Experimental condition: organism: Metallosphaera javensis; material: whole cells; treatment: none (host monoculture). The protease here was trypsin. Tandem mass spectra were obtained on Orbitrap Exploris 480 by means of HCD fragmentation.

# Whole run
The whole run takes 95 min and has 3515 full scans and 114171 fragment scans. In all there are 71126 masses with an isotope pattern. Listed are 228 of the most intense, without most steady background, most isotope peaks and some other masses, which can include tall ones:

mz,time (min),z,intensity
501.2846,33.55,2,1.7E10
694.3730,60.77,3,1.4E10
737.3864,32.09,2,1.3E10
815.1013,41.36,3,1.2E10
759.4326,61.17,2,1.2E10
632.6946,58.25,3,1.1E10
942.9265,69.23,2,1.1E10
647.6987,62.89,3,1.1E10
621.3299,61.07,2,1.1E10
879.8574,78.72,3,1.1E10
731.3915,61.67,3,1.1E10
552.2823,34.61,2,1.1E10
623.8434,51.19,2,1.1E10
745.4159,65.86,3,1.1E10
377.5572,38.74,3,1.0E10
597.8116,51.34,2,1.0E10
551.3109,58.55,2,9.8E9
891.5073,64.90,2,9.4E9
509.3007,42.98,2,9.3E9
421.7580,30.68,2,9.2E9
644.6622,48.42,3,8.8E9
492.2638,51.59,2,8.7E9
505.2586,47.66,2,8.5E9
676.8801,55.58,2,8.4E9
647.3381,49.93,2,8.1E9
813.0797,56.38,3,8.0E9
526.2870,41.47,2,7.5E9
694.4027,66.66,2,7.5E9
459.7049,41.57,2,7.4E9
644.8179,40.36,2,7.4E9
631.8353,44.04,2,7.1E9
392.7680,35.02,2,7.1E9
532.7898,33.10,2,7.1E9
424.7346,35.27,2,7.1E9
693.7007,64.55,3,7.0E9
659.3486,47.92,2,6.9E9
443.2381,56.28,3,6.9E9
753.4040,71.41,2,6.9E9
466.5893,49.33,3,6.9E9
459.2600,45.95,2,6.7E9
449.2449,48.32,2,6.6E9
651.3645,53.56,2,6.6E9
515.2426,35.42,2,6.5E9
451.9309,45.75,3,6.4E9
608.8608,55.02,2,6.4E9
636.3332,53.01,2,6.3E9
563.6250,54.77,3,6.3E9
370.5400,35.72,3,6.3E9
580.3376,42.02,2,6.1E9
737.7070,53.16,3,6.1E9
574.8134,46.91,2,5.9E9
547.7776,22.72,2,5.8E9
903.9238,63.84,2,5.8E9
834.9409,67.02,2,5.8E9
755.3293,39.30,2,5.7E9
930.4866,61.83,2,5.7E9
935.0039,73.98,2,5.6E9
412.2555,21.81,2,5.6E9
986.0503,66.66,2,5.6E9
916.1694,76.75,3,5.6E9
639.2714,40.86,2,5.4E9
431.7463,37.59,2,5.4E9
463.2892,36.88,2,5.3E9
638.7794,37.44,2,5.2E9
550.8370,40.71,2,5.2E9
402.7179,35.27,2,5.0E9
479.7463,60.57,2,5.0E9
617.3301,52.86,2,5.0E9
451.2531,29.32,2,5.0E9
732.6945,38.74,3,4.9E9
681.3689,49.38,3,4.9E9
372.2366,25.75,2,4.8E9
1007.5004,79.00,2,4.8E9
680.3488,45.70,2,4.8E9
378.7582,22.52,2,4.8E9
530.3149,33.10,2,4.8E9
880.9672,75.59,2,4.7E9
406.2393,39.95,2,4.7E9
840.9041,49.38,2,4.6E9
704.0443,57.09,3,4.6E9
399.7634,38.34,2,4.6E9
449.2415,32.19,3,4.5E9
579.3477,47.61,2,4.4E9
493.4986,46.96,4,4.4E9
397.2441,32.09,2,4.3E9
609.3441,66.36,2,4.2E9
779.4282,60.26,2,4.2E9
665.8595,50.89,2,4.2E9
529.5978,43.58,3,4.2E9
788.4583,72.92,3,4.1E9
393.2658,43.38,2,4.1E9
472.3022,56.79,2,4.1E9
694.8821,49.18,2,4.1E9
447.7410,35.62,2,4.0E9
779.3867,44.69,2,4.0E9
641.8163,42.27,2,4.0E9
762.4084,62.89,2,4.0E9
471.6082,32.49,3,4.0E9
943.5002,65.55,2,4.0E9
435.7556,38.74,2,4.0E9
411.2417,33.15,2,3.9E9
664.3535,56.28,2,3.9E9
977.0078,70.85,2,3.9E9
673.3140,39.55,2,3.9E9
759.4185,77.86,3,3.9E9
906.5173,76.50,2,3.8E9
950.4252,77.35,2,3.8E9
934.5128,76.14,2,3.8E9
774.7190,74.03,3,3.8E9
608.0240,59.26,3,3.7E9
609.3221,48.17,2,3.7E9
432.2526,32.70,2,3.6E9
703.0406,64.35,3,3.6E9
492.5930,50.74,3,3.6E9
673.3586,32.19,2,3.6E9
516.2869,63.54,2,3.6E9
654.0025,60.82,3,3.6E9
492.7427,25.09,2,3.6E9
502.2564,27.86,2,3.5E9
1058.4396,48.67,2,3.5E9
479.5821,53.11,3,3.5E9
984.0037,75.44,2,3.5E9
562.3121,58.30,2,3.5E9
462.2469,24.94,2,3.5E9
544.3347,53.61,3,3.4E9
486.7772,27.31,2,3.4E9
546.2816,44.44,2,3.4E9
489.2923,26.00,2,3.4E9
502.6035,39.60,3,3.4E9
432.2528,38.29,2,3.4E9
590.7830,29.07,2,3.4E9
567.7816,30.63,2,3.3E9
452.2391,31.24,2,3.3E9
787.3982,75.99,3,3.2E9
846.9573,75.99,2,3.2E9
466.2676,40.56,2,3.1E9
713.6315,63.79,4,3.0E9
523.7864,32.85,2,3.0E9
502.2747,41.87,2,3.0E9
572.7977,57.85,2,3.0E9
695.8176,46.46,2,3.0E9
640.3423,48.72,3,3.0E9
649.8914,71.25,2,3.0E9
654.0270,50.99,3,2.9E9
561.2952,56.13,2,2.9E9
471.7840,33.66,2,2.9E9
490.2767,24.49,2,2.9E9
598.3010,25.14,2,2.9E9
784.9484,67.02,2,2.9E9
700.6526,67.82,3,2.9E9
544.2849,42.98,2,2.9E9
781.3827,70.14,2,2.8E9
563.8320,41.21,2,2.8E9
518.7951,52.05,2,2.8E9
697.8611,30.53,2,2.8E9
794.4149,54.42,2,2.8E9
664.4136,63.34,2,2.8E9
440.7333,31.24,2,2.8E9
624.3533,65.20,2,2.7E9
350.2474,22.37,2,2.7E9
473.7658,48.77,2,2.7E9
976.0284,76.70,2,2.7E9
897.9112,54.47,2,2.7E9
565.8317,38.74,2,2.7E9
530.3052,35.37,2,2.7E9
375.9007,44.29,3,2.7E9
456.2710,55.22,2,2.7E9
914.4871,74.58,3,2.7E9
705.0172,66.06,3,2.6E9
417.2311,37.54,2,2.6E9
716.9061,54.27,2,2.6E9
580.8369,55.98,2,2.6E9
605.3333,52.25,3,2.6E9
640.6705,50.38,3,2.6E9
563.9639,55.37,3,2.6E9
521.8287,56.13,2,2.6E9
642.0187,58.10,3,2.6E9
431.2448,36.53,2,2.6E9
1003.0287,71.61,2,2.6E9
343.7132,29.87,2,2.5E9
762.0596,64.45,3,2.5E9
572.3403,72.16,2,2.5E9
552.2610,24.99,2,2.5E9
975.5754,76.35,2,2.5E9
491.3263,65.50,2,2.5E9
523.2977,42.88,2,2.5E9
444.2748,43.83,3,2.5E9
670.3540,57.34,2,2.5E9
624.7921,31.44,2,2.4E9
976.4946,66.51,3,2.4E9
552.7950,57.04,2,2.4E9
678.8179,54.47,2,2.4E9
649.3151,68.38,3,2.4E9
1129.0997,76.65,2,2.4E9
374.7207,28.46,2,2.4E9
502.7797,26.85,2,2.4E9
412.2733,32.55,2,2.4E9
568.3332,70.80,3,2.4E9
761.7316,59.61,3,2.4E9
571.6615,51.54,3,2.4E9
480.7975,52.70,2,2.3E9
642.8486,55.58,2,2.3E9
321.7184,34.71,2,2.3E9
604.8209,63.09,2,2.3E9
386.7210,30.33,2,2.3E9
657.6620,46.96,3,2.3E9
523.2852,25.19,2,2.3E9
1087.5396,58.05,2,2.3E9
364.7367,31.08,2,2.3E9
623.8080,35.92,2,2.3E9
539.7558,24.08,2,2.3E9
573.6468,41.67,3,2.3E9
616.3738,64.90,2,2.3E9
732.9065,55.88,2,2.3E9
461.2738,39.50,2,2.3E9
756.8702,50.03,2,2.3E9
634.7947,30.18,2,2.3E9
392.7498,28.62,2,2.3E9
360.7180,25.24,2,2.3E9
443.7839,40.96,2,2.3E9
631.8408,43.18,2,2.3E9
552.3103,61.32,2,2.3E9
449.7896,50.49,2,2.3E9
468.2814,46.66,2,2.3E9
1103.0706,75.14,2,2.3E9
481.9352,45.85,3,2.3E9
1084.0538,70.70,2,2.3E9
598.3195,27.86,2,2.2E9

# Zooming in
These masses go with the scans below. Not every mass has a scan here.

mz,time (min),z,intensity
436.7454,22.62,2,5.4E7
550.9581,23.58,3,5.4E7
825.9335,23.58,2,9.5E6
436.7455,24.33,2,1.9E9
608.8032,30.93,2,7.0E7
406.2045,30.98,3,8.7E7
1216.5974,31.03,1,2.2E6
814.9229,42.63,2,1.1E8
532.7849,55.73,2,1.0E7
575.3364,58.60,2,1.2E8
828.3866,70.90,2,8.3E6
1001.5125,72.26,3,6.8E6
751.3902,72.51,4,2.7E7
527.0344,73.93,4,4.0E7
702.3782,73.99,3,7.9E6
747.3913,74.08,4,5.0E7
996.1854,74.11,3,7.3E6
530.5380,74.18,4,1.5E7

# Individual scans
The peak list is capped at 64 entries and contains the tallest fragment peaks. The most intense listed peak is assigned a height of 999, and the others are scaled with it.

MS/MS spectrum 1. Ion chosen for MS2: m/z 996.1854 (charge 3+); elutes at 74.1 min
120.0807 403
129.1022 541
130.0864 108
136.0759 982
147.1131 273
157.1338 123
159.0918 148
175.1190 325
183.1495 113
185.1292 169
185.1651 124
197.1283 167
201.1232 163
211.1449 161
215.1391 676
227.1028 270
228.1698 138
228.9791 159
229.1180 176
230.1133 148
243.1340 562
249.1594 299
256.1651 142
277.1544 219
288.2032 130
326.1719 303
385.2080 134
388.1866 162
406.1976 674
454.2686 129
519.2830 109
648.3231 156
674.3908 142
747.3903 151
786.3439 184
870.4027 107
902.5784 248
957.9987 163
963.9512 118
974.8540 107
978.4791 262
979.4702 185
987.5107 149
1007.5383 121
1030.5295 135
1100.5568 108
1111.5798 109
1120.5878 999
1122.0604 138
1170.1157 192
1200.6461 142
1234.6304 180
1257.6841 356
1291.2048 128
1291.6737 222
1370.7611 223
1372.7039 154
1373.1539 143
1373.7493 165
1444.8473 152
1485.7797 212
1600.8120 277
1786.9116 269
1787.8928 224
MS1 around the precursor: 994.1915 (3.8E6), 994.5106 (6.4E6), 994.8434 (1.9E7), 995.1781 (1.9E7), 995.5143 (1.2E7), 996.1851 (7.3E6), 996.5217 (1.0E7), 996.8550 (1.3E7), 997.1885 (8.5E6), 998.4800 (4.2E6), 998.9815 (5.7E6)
Fragment assignments: immonium Y 136.0759; immonium W 159.0918; y1 175.1190; VP internal 197.1283; EV-CO internal 201.1232; a2 215.1391; PE internal 227.1028; VK internal 228.1698; EV internal 229.1180; b2 243.1340; IY-CO internal 249.1594; IY internal 277.1544; y2 288.2032; EVP internal 326.1719; b3-H2O 388.1866; b3 406.1976; PEVK internal 454.2686; b4 519.2830; b5 648.3231; y5 674.3908; b6 747.3903; y16++ 957.9987; y17++ 1007.5383; b19++ 1100.5568; y19-H2O++ 1111.5798; y19++ 1120.5878; y20++ 1170.1157; b10 1200.6461; y21++ 1234.6304; y11 1257.6841; y22++ 1291.2048; y12 1370.7611; y23++ 1372.7039; y13 1485.7797; y14 1600.8120; b15 1786.9116
ID: EIYIEVPEVKWDDIGGLNEIKEELR (confidence 0.99)

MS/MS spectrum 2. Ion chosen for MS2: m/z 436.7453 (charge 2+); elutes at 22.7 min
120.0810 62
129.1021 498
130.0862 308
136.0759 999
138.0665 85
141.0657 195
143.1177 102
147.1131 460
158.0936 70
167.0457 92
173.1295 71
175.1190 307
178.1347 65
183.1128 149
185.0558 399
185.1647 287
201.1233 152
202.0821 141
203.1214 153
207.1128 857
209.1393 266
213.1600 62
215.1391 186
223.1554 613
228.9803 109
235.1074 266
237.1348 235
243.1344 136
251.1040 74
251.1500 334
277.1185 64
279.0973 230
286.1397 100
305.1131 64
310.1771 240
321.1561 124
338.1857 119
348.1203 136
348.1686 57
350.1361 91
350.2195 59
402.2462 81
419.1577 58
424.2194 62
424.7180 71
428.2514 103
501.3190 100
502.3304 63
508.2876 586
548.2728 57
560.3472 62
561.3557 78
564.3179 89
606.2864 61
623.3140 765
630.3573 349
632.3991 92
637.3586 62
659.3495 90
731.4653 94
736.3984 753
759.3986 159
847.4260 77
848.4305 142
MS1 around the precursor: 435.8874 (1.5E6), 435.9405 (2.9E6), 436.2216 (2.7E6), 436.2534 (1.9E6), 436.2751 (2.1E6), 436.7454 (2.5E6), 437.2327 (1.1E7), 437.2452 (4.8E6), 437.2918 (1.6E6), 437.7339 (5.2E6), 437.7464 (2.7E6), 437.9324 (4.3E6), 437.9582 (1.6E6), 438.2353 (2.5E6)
Fragment assignments: y1-NH3 158.0936; y1 175.1190; a2 215.1391; b2 243.1344; y3 402.2462; y4 501.3190; y5 630.3573; y6 759.3986
ID: LEEVVQR (confidence 0.80)

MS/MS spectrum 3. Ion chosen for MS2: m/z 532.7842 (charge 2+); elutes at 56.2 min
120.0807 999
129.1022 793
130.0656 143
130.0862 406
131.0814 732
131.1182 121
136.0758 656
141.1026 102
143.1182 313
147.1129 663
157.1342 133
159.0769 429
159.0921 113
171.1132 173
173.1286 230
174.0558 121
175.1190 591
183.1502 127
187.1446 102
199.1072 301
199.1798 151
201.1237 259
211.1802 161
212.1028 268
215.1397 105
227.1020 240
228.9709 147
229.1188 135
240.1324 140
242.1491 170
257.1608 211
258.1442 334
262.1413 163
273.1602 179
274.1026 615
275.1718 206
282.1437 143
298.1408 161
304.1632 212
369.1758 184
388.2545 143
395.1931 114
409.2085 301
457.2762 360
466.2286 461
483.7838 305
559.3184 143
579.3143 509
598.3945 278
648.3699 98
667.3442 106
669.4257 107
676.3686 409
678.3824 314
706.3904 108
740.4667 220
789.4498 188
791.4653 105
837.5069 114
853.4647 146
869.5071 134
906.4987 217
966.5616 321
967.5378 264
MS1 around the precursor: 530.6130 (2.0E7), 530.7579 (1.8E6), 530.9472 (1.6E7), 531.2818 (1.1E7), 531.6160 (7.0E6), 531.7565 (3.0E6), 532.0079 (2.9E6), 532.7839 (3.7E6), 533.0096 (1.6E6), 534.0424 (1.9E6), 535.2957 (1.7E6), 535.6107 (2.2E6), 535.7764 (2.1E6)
Fragment assignments: immonium F 120.0807; y1-H2O 129.1022; y1-NH3 130.0862; a2 131.0814; y1 147.1129; b2 159.0769; y2 262.1413; b3 274.1026; b4-H2O 369.1758; y3 409.2085; y5 579.3143; y6 678.3824; y7 791.4653; y8 906.4987
ID: SADLVGIFDK (confidence 0.99)

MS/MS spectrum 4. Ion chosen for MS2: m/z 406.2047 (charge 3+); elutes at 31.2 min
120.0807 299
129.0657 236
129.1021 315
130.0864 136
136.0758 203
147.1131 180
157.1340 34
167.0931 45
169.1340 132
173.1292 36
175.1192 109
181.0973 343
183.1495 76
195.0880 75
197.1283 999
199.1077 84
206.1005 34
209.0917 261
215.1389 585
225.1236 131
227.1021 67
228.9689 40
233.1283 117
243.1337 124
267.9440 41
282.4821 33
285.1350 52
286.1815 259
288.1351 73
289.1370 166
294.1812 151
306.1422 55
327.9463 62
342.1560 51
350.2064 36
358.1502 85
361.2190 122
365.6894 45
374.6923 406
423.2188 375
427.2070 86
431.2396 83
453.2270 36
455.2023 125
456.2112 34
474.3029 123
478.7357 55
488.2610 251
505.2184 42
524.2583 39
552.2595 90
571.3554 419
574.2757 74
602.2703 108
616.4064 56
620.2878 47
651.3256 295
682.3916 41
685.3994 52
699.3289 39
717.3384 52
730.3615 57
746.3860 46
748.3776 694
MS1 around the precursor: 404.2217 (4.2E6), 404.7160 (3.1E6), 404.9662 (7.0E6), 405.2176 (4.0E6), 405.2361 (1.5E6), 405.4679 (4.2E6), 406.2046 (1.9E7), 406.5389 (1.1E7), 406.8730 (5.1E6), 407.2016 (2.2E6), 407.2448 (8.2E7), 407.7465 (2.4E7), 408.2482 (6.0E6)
Fragment assignments: immonium F 120.0807; y1-H2O 129.1021; y1-NH3 130.0864; immonium Y 136.0758; y1 147.1131; GH-CO internal 167.0931; GH internal 195.0880; EP-CO internal 199.1077; EP-H2O internal 209.0917; a2 215.1389; b2-H2O 225.1236; EP internal 227.1021; b2 243.1337; y7+++ 282.4821; HF internal 285.1350; y2 294.1812; GHF internal 342.1560; YGH internal 358.1502; y6++ 374.6923; y7++ 423.2188; y3 431.2396; PYGH internal 455.2023; y8-H2O++ 478.7357; y4 488.2610; YGHF internal 505.2184; PPYGH internal 552.2595; PYGHF internal 602.2703; y5 651.3256; PPYGHF internal 699.3289; y6 748.3776
ID: EIEPPYGHFK (confidence 0.99)

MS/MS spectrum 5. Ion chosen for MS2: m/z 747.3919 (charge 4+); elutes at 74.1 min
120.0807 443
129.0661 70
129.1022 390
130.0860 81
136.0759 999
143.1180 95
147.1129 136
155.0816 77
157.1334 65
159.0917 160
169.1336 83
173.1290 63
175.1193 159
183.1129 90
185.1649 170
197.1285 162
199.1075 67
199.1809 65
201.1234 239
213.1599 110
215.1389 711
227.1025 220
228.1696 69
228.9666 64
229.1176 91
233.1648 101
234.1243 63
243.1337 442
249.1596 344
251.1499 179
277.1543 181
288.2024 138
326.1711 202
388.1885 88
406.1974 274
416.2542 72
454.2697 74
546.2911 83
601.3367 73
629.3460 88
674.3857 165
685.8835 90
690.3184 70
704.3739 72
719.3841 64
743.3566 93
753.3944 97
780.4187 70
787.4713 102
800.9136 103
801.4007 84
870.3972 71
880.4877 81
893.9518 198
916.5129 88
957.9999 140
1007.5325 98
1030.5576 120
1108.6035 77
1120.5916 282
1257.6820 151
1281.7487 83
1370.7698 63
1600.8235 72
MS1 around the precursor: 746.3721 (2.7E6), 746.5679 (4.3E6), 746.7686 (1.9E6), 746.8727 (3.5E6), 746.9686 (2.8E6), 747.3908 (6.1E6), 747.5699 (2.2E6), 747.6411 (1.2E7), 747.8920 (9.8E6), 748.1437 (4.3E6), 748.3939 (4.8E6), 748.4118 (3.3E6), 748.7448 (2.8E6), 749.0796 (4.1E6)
Same neutral mass as scan 1, in a different charge state and at about the same time. Shared peaks include scan 1's y2, y5, y11, y12, y14, y16++, y17++ and y19++.
Fragment assignments: immonium Y 136.0759; immonium W 159.0917; VP-CO internal 169.1336; y1 175.1193; VP internal 197.1285; PE-CO internal 199.1075; EV-CO internal 201.1234; a2 215.1389; PE internal 227.1025; VK internal 228.1696; EV internal 229.1176; b2 243.1337; IY-CO internal 249.1596; IY internal 277.1543; y2 288.2024; EVP internal 326.1711; b3-H2O 388.1885; b3 406.1974; PEVK internal 454.2697; y4 546.2911; y11++ 629.3460; y5 674.3857; y12++ 685.8835; y20+++ 780.4187; y6 787.4713; y14++ 800.9136; b15++ 893.9518; y7 916.5129; y16++ 957.9999; y17++ 1007.5325; y8 1030.5576; y19++ 1120.5916; y11 1257.6820; y12 1370.7698; y14 1600.8235
ID: EIYIEVPEVKWDDIGGLNEIKEELR (confidence 0.99)

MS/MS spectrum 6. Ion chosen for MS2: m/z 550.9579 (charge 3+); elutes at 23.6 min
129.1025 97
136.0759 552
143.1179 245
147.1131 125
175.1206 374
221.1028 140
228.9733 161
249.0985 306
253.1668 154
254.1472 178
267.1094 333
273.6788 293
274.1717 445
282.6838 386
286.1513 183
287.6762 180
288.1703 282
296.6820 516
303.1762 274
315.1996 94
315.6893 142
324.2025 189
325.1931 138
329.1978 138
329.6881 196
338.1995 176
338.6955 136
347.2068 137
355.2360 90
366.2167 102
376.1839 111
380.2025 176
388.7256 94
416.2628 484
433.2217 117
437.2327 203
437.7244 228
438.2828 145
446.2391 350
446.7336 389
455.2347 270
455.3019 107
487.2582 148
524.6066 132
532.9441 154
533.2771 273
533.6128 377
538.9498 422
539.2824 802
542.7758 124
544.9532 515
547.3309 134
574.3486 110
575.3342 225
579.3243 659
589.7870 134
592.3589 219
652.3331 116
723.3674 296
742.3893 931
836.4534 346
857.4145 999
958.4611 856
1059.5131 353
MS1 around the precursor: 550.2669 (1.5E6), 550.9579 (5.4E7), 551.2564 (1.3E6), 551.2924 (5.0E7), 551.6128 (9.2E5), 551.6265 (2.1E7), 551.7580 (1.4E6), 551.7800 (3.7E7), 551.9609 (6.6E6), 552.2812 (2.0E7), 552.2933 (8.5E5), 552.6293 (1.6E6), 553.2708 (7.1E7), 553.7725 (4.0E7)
Fragment assignments: immonium Y 136.0759; y1 175.1206; b2-H2O 253.1668; b2-NH3 254.1472; y2-NH3 286.1513; b5-H2O++ 287.6762; b5-NH3++ 288.1703; b5++ 296.6820; y2 303.1762; b6-H2O++ 338.1995; b6-NH3++ 338.6955; b6++ 347.2068; b7-H2O++ 388.7256; y3 416.2628; b8-H2O++ 446.2391; b8-NH3++ 446.7336; b4 455.3019; p-H2O+++ 544.9532; b5-H2O 574.3486; b5-NH3 575.3342; y4 579.3243; y9-H2O++ 589.7870; b5 592.3589; y5 742.3893; y6 857.4145; y7 958.4611; y8 1059.5131
ID: QK[+14.0157]LAHTTDYYIQR (confidence 0.85)

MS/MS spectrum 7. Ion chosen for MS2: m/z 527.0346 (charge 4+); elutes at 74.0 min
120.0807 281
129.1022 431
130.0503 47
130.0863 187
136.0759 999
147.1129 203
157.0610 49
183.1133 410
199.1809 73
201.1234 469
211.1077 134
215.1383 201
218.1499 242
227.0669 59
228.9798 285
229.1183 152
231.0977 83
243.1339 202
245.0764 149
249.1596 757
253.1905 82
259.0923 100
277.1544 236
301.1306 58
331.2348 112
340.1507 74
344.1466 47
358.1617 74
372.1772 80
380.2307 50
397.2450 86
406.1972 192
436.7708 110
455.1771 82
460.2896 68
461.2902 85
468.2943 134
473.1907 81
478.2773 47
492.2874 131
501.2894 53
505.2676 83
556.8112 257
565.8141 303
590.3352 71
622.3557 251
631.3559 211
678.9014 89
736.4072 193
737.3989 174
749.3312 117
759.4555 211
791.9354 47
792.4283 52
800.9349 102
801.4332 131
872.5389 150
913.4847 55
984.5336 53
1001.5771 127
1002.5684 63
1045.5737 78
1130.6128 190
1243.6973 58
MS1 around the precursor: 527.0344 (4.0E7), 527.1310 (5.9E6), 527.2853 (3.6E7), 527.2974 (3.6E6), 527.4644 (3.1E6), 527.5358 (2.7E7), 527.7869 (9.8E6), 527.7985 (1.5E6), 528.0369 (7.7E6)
Fragment assignments: y1-H2O 129.1022; y1-NH3 130.0863; immonium Y 136.0759; y1 147.1129; y2-NH3 201.1234; EV-H2O internal 211.1077; IE-CO internal 215.1383; y2 218.1499; ED-H2O internal 227.0669; EV internal 229.1183; EE-CO internal 231.0977; IE internal 243.1339; ED internal 245.0764; a2 249.1596; EE internal 259.0923; b2 277.1544; YH internal 301.1306; y3 331.2348; EVE-H2O internal 340.1507; VED internal 344.1466; EVE internal 358.1617; IEE internal 372.1772; y6++ 380.2307; b3 406.1972; y7++ 436.7708; y4 468.2943; EVED internal 473.1907; y8-H2O++ 492.2874; y8++ 501.2894; b4 505.2676; y9-H2O++ 556.8112; y9++ 565.8141; y10++ 622.3557; y5 631.3559; y11++ 678.9014; y12++ 736.4072; b6 749.3312; y6 759.4555; y13-H2O++ 791.9354; y13-NH3++ 792.4283; y13++ 800.9349; y13++ isotope 801.4332; y7 872.5389; y8-NH3 984.5336; y8 1001.5771; y9 1130.6128; y10 1243.6973
ID: YIEVEDLIEELKYHLAK (confidence 0.99)

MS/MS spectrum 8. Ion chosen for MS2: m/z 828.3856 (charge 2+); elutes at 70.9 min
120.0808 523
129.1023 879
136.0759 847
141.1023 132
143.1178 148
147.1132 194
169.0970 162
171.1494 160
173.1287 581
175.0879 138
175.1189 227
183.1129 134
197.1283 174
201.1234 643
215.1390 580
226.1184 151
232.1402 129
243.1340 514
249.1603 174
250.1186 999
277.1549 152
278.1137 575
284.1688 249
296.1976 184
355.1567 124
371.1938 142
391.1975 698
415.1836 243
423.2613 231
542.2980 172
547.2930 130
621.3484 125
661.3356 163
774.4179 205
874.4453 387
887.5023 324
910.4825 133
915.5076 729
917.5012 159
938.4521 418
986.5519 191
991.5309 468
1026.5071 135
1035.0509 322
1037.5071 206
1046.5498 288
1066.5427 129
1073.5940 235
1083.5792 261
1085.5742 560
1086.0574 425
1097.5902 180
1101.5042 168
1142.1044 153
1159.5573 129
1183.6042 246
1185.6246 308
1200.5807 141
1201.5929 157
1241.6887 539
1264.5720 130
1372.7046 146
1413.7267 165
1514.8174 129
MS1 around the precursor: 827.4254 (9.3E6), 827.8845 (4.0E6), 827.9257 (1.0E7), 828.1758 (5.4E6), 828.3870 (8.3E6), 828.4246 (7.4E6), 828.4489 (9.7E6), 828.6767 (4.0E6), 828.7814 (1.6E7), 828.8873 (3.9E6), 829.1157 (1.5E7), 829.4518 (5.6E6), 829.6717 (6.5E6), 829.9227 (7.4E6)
Fragment assignments: immonium F 120.0808; y1-H2O 129.1023; immonium Y 136.0759; y1 147.1132; a2 250.1186; b2 278.1137; b3 391.1975; y4 547.2930; y8-CH4SO 1037.5071; y8 1101.5042; y9-CH4SO 1200.5807; y9-CH4SO isotope 1201.5929; y9 1264.5720
ID: NYLYFPYM[+15.9949]WVDK selected as M+1 (confidence 0.70)

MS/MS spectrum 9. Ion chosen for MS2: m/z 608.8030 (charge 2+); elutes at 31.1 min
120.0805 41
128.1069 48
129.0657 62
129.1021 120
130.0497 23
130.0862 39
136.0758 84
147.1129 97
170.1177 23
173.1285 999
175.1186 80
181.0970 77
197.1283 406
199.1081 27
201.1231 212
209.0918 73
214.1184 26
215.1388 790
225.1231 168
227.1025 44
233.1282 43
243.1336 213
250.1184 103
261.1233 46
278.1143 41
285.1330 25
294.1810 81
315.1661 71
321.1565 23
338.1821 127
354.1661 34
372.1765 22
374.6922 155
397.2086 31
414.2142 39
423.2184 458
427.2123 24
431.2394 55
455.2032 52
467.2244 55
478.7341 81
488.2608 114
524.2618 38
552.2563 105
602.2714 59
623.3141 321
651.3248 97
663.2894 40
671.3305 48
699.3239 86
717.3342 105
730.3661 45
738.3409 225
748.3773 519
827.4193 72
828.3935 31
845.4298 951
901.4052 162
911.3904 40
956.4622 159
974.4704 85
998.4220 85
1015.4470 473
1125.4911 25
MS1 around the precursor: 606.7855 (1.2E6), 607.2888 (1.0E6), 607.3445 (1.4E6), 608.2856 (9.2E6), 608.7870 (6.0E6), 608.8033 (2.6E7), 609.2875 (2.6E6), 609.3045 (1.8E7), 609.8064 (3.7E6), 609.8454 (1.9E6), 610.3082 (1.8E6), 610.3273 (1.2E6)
The same neutral mass as scan 4, in a different charge state and at about the same time. The peaks in common include that scan's y1, y2, y3, y4, y5, y6, y6++ and y7++.
Fragment assignments: immonium F 120.0805; y1-H2O 129.1021; y1-NH3 130.0862; immonium Y 136.0758; y1 147.1129; EP-CO internal 199.1081; EP-H2O internal 209.0918; a2 215.1388; b2-H2O 225.1231; EP internal 227.1025; PY-CO internal 233.1282; b2 243.1336; PY internal 261.1233; HF internal 285.1330; y2 294.1810; b3-H2O 354.1661; b3 372.1765; y6++ 374.6922; y3-NH3 414.2142; y7++ 423.2184; y3 431.2394; PYGH internal 455.2032; y8-H2O++ 478.7341; y4 488.2608; PPYGH internal 552.2563; PYGHF internal 602.2714; y5 651.3248; PPYGHF internal 699.3239; y6 748.3773; y7 845.4298; y8-H2O 956.4622; y8 974.4704
ID: EIEPPYGHFK (confidence 0.99)
Looks chimeric with: TVNYDGVEYR, charge 2, m/z 608.29; its peaks: y1 175.1186; b2 201.1231; b3 315.1661; y2 338.1821; y3 467.2244; y5 623.3141; y6 738.3409; y7 901.4052; y8 1015.4470

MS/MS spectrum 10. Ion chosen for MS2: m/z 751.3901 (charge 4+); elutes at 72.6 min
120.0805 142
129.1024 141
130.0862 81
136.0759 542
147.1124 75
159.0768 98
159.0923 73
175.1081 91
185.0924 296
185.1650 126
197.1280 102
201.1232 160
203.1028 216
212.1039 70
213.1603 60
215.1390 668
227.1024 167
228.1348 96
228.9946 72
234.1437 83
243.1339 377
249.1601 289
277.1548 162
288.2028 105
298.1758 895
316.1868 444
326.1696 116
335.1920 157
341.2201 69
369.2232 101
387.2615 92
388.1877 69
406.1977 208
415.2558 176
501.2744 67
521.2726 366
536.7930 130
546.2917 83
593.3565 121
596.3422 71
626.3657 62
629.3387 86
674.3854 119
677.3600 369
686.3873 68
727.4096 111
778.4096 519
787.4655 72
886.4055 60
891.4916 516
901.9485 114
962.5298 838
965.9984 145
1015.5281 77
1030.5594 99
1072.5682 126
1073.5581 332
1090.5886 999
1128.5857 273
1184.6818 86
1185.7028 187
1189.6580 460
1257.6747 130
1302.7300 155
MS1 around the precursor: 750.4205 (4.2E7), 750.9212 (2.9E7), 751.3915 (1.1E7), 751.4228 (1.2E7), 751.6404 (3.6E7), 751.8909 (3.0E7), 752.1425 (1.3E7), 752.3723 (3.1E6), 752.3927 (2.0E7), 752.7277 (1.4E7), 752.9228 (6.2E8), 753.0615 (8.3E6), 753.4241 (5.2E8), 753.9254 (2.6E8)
Against scan 5, the neutral mass is about 15.99 Da heavier. Recurring here: that scan's b3, y2, y4, y5, y6, y8, y11 and y11++. Shifted by that mass, divided by the ion's charge: scan 5's b15++ to 901.9485, y16++ to 965.9984, y17++ to 1015.5281, y19++ to 1128.5857.
Fragment assignments: immonium Y 136.0759; immonium W 159.0923; a2 215.1390; IGG internal 228.1348; b2 243.1339; y2 288.2028; EVP internal 326.1696; IGGL internal 341.2201; b3-H2O 388.1877; b3 406.1977; b4-H2O 501.2744; y4 546.2917; y11++ 629.3387; y5 674.3854; y17+++ 677.3600; y6 787.4655; b15++ 901.9485; y16++ 965.9984; y17++ 1015.5281; y8 1030.5594; b9 1072.5682; y19++ 1128.5857; y11 1257.6747
ID: EIYIEVPEVKW[+15.9949]DDIGGLNEIKEELR (confidence 0.70)

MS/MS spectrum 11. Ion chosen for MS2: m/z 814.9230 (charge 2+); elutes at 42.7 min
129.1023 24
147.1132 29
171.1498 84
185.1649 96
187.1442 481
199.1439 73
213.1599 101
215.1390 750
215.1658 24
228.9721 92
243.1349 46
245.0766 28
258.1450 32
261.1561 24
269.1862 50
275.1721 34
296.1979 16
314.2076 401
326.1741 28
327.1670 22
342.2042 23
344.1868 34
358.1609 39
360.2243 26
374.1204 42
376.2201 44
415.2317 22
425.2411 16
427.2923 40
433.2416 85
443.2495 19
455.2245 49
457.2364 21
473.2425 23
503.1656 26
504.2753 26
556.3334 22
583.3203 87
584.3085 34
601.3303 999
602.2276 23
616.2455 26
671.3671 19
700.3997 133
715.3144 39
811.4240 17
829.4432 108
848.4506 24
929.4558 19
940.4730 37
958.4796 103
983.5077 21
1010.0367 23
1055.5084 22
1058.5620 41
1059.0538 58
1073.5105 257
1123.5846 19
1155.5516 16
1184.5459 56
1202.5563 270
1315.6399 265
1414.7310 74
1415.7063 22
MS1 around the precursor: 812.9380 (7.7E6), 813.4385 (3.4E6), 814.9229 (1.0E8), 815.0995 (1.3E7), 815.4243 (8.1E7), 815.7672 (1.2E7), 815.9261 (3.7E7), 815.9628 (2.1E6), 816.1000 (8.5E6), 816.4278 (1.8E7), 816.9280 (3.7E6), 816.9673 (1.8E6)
Fragment assignments: y1-H2O 129.1023; y1 147.1132; LV-CO internal 185.1649; a2 187.1442; LV internal 213.1599; b2 215.1390; LE internal 243.1349; ED internal 245.0766; y2-NH3 258.1450; y2 275.1721; b3-H2O 296.1979; b3 314.2076; EVP internal 326.1741; PAGT internal 327.1670; VLE internal 342.2042; LED internal 358.1609; EDE internal 374.1204; y3 376.2201; y4-H2O 415.2317; b4 427.2923; y4 433.2416; PAGTQ internal 455.2245; EDEE internal 503.1656; y5 504.2753; b5 556.3334; y6-H2O 583.3203; y6-NH3 584.3085; y6 601.3303; b6 671.3671; y7 700.3997; y8-H2O 811.4240; y8 829.4432; b8 929.4558; y9-H2O 940.4730; y9 958.4796; y10-H2O 1055.5084; y10 1073.5105; y11-H2O 1184.5459; y11 1202.5563; y12 1315.6399
ID: TLVLEDEEVPAGTQK (confidence 0.99)

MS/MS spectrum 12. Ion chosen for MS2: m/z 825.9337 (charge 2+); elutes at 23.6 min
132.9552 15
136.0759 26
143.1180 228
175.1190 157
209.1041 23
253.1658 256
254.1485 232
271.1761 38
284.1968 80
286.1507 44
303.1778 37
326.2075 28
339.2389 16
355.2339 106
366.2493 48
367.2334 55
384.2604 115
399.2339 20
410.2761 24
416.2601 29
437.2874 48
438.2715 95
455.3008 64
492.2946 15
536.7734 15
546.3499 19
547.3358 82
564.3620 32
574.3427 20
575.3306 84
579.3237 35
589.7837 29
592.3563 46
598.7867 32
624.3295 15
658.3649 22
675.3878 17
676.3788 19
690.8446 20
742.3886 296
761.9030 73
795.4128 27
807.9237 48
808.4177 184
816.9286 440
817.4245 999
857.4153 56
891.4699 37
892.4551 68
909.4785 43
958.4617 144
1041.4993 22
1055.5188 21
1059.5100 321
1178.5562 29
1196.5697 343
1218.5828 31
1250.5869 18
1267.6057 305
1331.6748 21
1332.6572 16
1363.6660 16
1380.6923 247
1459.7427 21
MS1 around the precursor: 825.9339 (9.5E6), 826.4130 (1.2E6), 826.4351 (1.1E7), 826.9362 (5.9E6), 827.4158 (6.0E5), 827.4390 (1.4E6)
The same neutral mass as scan 6, at another charge and at about the same time. Shared peaks include that scan's y1, y2, y3, y4, y5, y6, y7 and y8.
Fragment assignments: immonium Y 136.0759; y1 175.1190; AH internal 209.1041; b2-H2O 253.1658; b2-NH3 254.1485; b2 271.1761; y2-NH3 286.1507; y2 303.1778; b3-H2O 366.2493; b3-NH3 367.2334; b3 384.2604; y3-NH3 399.2339; y3 416.2601; b4-H2O 437.2874; b4-NH3 438.2715; b4 455.3008; b9++ 536.7734; a5 564.3620; b5-H2O 574.3427; b5-NH3 575.3306; y4 579.3237; y9-H2O++ 589.7837; b5 592.3563; y9++ 598.7867; b6-H2O 675.3878; b6-NH3 676.3788; y11++ 690.8446; y5 742.3886; y12++ 761.9030; p-H2O++ 816.9286; p-NH3++ 817.4245; y6 857.4153; b8-H2O 891.4699; b8-NH3 892.4551; b8 909.4785; y7 958.4617; y8-H2O 1041.4993; b9-NH3 1055.5188; y8 1059.5100; y9-H2O 1178.5562; y9 1196.5697; b10-NH3 1218.5828; y10-NH3 1250.5869; y10 1267.6057; y11-NH3 1363.6660; y11 1380.6923
ID: QK[+14.0157]LAHTTDYYIQR (confidence 0.90)

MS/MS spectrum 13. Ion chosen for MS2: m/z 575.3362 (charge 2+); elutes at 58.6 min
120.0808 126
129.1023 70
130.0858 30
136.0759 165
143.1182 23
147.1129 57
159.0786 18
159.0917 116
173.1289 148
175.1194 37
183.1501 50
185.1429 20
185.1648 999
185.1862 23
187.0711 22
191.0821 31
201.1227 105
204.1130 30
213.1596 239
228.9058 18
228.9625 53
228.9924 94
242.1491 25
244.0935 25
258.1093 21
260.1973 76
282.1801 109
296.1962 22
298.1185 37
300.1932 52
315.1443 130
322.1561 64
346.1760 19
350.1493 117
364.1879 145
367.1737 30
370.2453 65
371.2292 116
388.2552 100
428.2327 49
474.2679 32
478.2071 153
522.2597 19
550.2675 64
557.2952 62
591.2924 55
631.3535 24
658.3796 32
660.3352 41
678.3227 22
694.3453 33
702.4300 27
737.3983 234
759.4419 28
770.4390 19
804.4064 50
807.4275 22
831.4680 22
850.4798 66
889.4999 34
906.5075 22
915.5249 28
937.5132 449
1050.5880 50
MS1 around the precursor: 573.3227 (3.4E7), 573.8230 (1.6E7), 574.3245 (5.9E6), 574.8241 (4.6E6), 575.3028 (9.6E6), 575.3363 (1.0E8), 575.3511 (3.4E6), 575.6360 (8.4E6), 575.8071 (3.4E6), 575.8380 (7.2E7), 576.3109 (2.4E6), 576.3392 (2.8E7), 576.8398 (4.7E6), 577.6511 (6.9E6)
Fragment assignments: y1-H2O 129.1023; y1-NH3 130.0858; immonium Y 136.0759; y1 147.1129; immonium W 159.0917; IS-CO internal 173.1289; a2 185.1648; IS internal 201.1227; b2 213.1596; QL internal 242.1491; y2 260.1973; b3-H2O 282.1801; b3 300.1932; WQ internal 315.1443; YW-CO internal 322.1561; SIY-H2O internal 346.1760; YW internal 350.1493; SIY internal 364.1879; y3-H2O 370.2453; y3-NH3 371.2292; y3 388.2552; YWQ internal 478.2071; SIYW internal 550.2675; IYWQ internal 591.2924; y5 737.3983; y6 850.4798; y7 937.5132; y8 1050.5880
ID: VISIYWQLK (confidence 0.99)

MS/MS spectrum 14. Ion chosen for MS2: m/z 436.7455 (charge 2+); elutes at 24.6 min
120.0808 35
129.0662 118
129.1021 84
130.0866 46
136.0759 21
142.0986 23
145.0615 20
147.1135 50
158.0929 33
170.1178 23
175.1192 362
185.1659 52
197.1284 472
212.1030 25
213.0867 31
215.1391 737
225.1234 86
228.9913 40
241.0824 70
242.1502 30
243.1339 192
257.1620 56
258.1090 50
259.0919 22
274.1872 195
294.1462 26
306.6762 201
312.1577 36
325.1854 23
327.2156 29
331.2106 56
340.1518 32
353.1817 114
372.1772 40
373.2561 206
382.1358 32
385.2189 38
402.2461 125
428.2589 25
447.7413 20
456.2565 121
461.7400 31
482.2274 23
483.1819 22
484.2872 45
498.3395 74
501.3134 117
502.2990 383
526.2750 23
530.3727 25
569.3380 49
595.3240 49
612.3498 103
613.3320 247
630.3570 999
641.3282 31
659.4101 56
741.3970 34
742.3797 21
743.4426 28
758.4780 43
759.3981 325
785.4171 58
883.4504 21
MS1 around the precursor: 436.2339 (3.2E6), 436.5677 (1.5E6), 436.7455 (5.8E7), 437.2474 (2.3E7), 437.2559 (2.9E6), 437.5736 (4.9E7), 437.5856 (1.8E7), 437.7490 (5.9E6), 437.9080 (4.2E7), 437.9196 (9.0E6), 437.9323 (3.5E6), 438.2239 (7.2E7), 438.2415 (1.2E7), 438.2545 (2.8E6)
Fragment assignments: y1-NH3 158.0929; y1 175.1192; a2 215.1391; b2-H2O 225.1234; EE-H2O internal 241.0824; b2 243.1339; EE internal 259.0919; y5-H2O++ 306.6762; b3 372.1772; y3-NH3 385.2189; y3 402.2461; y4-NH3 484.2872; y4 501.3134; y5-H2O 612.3498; y5-NH3 613.3320; y5 630.3570; y6-NH3 742.3797; y6 759.3981
ID: LEEVVQR (confidence 0.65); or LEEVQVR (confidence 0.20)
These differ by one swap of neighbours.
Looks chimeric with: RLGELTDHELK, charge 3, m/z 437.57; its peaks: y1 147.1135; b3 327.2156; b4 456.2565; b5 569.3380; y5 641.3282; b7 785.4171

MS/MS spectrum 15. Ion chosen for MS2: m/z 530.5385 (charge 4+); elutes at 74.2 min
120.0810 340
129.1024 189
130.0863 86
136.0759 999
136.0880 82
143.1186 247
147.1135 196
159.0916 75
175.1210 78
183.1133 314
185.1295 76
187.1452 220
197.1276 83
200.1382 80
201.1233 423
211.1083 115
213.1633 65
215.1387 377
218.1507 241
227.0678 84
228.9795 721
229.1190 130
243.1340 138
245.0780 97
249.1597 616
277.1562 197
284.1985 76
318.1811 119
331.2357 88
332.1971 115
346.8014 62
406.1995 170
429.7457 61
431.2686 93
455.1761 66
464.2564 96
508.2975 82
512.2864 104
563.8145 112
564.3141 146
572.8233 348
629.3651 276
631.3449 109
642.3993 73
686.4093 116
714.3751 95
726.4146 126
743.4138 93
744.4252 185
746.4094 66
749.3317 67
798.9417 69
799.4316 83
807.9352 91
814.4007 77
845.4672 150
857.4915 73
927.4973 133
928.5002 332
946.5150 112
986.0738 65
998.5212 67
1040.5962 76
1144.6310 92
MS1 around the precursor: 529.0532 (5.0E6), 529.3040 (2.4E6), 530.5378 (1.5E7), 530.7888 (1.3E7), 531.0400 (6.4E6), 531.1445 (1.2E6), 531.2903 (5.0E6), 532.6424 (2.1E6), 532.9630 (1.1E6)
Compared with scan 7, this peptide measures about 14.02 Da heavier. Shared peaks include scan 7's b2, b3, b6, y1, y2, y3 and y5. Moved by the same mass, divided by the ion's charge: that scan's y8++ to 508.2975, y9 to 1144.6310, y9++ to 572.8233, y10++ to 629.3651, y12++ to 743.4138.
Fragment assignments: y1-H2O 129.1024; y1-NH3 130.0863; immonium Y 136.0759; y1 147.1135; LA internal 185.1295; y2-H2O 200.1382; y2-NH3 201.1233; EV-H2O internal 211.1083; IE-CO internal 215.1387; y2 218.1507; ED-H2O internal 227.0678; EV internal 229.1190; IE internal 243.1340; ED internal 245.0780; a2 249.1597; b2 277.1562; y3 331.2357; b3 406.1995; y8++ 508.2975; y9-H2O++ 563.8145; y9-NH3++ 564.3141; y9++ 572.8233; y10++ 629.3651; y5 631.3449; y12++ 743.4138; b6 749.3317; y13-H2O++ 798.9417; y13-NH3++ 799.4316; y13++ 807.9352; y14++ 857.4915; y9 1144.6310
ID: YIEVEDLIEELK[+14.0157]YHLAK (confidence 0.65); or YIEVEDLIEE[+14.0157]LKYHLAK (confidence 0.20)
Same sequence; the site is what is uncertain.

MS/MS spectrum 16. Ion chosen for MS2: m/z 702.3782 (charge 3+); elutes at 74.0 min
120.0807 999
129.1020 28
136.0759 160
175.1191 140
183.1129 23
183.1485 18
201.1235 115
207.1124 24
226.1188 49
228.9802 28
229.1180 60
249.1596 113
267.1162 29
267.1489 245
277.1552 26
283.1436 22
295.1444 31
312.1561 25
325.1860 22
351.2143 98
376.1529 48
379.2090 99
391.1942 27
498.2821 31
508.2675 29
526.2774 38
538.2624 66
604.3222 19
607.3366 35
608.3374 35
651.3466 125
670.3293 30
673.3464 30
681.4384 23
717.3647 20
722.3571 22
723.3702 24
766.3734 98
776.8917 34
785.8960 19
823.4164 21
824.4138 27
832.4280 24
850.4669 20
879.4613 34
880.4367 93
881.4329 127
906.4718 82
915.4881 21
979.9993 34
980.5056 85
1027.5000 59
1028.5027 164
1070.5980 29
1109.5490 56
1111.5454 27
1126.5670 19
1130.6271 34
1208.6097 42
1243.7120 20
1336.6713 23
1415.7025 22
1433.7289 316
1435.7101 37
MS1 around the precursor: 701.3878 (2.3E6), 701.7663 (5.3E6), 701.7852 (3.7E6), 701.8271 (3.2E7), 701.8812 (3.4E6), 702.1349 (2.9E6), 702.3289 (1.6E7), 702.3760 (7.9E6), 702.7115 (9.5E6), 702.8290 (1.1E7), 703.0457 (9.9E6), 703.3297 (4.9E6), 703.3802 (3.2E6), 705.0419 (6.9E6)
Same neutral mass as scan 7, in a different charge state and at about the same time. Shared peaks include scan 7's b2, y9 and y10.
Fragment assignments: y1-H2O 129.1020; immonium Y 136.0759; y2-NH3 201.1235; a2 249.1596; b2 277.1552; y14++ 850.4669; y15-NH3++ 906.4718; b16++ 979.9993; y9 1130.6271; y10 1243.7120
ID: YIEVEDLIEELKYHLAK (confidence 0.90)

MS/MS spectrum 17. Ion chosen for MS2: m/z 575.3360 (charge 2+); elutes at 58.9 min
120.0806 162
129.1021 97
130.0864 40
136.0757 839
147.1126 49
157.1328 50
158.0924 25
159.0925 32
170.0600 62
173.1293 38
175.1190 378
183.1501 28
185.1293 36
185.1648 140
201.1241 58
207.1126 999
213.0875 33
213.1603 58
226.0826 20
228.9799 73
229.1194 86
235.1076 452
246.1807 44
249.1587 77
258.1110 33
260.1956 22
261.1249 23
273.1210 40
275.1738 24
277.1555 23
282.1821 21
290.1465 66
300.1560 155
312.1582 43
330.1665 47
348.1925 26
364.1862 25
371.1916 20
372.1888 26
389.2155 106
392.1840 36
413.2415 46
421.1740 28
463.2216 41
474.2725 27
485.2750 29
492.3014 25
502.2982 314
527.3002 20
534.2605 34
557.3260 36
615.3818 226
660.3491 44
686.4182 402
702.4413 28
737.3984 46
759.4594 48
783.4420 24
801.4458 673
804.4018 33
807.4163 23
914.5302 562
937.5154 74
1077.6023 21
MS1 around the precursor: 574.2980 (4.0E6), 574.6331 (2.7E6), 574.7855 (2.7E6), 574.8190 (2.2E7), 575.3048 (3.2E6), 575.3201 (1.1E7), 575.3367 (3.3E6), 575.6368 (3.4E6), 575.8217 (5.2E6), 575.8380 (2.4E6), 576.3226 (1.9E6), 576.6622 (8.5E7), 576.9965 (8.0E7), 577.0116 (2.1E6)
Same precursor as scan 13 and at about the same time. The peaks in common include scan 13's b2, y1, y2, y5 and y7.
Fragment assignments: y1-H2O 129.1021; y1-NH3 130.0864; immonium Y 136.0757; y1 147.1126; immonium W 159.0925; a2 185.1648; b2 213.1603; y2 260.1956; b3-H2O 282.1821; y5 737.3984; y7 937.5154
ID: VISIYWQLK (confidence 0.95)

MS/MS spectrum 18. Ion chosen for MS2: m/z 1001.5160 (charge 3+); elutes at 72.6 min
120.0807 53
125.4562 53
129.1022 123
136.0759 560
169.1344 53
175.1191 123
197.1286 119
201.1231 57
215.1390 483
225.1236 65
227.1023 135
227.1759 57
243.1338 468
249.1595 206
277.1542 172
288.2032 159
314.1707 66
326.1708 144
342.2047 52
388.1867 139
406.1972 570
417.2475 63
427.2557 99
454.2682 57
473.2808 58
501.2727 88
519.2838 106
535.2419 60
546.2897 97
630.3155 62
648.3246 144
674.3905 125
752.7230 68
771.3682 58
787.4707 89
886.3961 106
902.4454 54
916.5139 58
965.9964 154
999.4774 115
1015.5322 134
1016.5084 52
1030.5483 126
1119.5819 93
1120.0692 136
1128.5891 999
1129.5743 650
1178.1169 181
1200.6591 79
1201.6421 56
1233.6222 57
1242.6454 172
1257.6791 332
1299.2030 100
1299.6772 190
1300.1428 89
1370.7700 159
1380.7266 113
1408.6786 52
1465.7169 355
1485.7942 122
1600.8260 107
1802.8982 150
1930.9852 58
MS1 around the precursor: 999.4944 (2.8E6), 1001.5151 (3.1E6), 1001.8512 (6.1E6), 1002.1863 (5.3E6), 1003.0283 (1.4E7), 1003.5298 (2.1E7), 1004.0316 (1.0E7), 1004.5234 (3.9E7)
Against scan 5, the neutral mass is about 15.99 Da heavier. Shared peaks include scan 5's y4, y5, y6, y7, y8, y11, y12 and y14. Moved by the same mass, divided by the ion's charge: scan 5's y16++ to 965.9964, y17++ to 1015.5322, y19++ to 1128.5891.
Fragment assignments: immonium Y 136.0759; VP-CO internal 169.1344; y1 175.1191; VP internal 197.1286; a2 215.1390; b2-H2O 225.1236; PE internal 227.1023; b2 243.1338; IY-CO internal 249.1595; IY internal 277.1542; y2 288.2032; EVP internal 326.1708; IEV internal 342.2047; b3-H2O 388.1867; b3 406.1972; y3 417.2475; PEVK internal 454.2682; b4-H2O 501.2727; b4 519.2838; y4 546.2897; b5-H2O 630.3155; b5 648.3246; y5 674.3905; PEVKW[+15.9949]D internal 771.3682; y6 787.4707; y7 916.5139; y16++ 965.9964; y17++ 1015.5322; y8 1030.5483; y19-H2O++ 1119.5819; y19-NH3++ 1120.0692; y19++ 1128.5891; y20++ 1178.1169; b10 1200.6591; y21-H2O++ 1233.6222; y21++ 1242.6454; y11 1257.6791; y12 1370.7700; y23++ 1380.7266; y13 1485.7942; y14 1600.8260; b15 1802.8982; y16 1930.9852
ID: EIYIEVPEVKW[+15.9949]DDIGGLNEIKEELR (confidence 0.75)

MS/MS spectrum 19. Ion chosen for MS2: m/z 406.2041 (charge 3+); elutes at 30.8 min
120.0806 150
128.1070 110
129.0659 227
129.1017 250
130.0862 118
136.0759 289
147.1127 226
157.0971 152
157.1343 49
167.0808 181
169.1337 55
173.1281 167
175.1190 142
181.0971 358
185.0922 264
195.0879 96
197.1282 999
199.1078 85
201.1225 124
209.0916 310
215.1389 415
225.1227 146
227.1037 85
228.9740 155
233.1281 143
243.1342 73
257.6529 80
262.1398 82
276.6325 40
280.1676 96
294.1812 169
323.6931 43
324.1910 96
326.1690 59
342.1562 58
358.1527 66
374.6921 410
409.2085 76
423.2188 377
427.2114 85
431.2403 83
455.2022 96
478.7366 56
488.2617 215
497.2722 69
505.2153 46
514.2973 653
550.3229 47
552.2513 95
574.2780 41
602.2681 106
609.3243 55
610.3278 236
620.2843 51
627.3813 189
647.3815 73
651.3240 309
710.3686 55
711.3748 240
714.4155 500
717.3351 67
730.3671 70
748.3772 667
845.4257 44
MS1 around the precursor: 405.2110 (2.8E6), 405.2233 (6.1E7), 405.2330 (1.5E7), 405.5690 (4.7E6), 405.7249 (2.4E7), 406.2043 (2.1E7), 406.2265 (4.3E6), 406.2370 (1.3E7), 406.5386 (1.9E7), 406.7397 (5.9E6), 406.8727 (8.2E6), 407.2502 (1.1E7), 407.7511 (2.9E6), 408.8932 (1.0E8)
Same neutral mass as scan 9, in a different charge state and at about the same time. The peaks in common include scan 9's y2, y3, y4, y5, y6, y6++, y7 and y7++.
Fragment assignments: immonium F 120.0806; y1-H2O 129.1017; y1-NH3 130.0862; immonium Y 136.0759; y1 147.1127; a2 215.1389; b2-H2O 225.1227; b2 243.1342; y2 294.1812; y5++ 326.1690; GHF internal 342.1562; YGH internal 358.1527; y6++ 374.6921; y7++ 423.2188; y3 431.2403; PYGH internal 455.2022; y8-H2O++ 478.7366; y4 488.2617; YGHF internal 505.2153; PYGHF internal 602.2681; y5 651.3240; y6 748.3772; y7 845.4257
ID: EIEPPYGHFK (confidence 0.99)

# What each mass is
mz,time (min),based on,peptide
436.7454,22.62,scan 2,LEEVVQR (uncertain)
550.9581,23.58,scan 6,QK[+14.0157]LAHTTDYYIQR
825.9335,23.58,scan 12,QK[+14.0157]LAHTTDYYIQR
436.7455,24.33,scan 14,LEEVVQR (uncertain)
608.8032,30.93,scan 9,EIEPPYGHFK
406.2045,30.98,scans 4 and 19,EIEPPYGHFK
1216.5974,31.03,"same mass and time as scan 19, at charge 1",EIEPPYGHFK
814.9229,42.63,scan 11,TLVLEDEEVPAGTQK
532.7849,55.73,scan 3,SADLVGIFDK
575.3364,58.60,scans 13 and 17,VISIYWQLK
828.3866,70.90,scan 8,NYLYFPYM[+15.9949]WVDK selected as M+1 (uncertain)
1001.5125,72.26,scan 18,EIYIEVPEVKW[+15.9949]DDIGGLNEIKEELR (uncertain)
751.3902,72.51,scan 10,EIYIEVPEVKW[+15.9949]DDIGGLNEIKEELR (uncertain)
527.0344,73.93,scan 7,YIEVEDLIEELKYHLAK
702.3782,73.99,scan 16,YIEVEDLIEELKYHLAK
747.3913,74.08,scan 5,EIYIEVPEVKWDDIGGLNEIKEELR
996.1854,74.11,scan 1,EIYIEVPEVKWDDIGGLNEIKEELR
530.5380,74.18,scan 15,YIEVEDLIEELK[+14.0157]YHLAK (uncertain)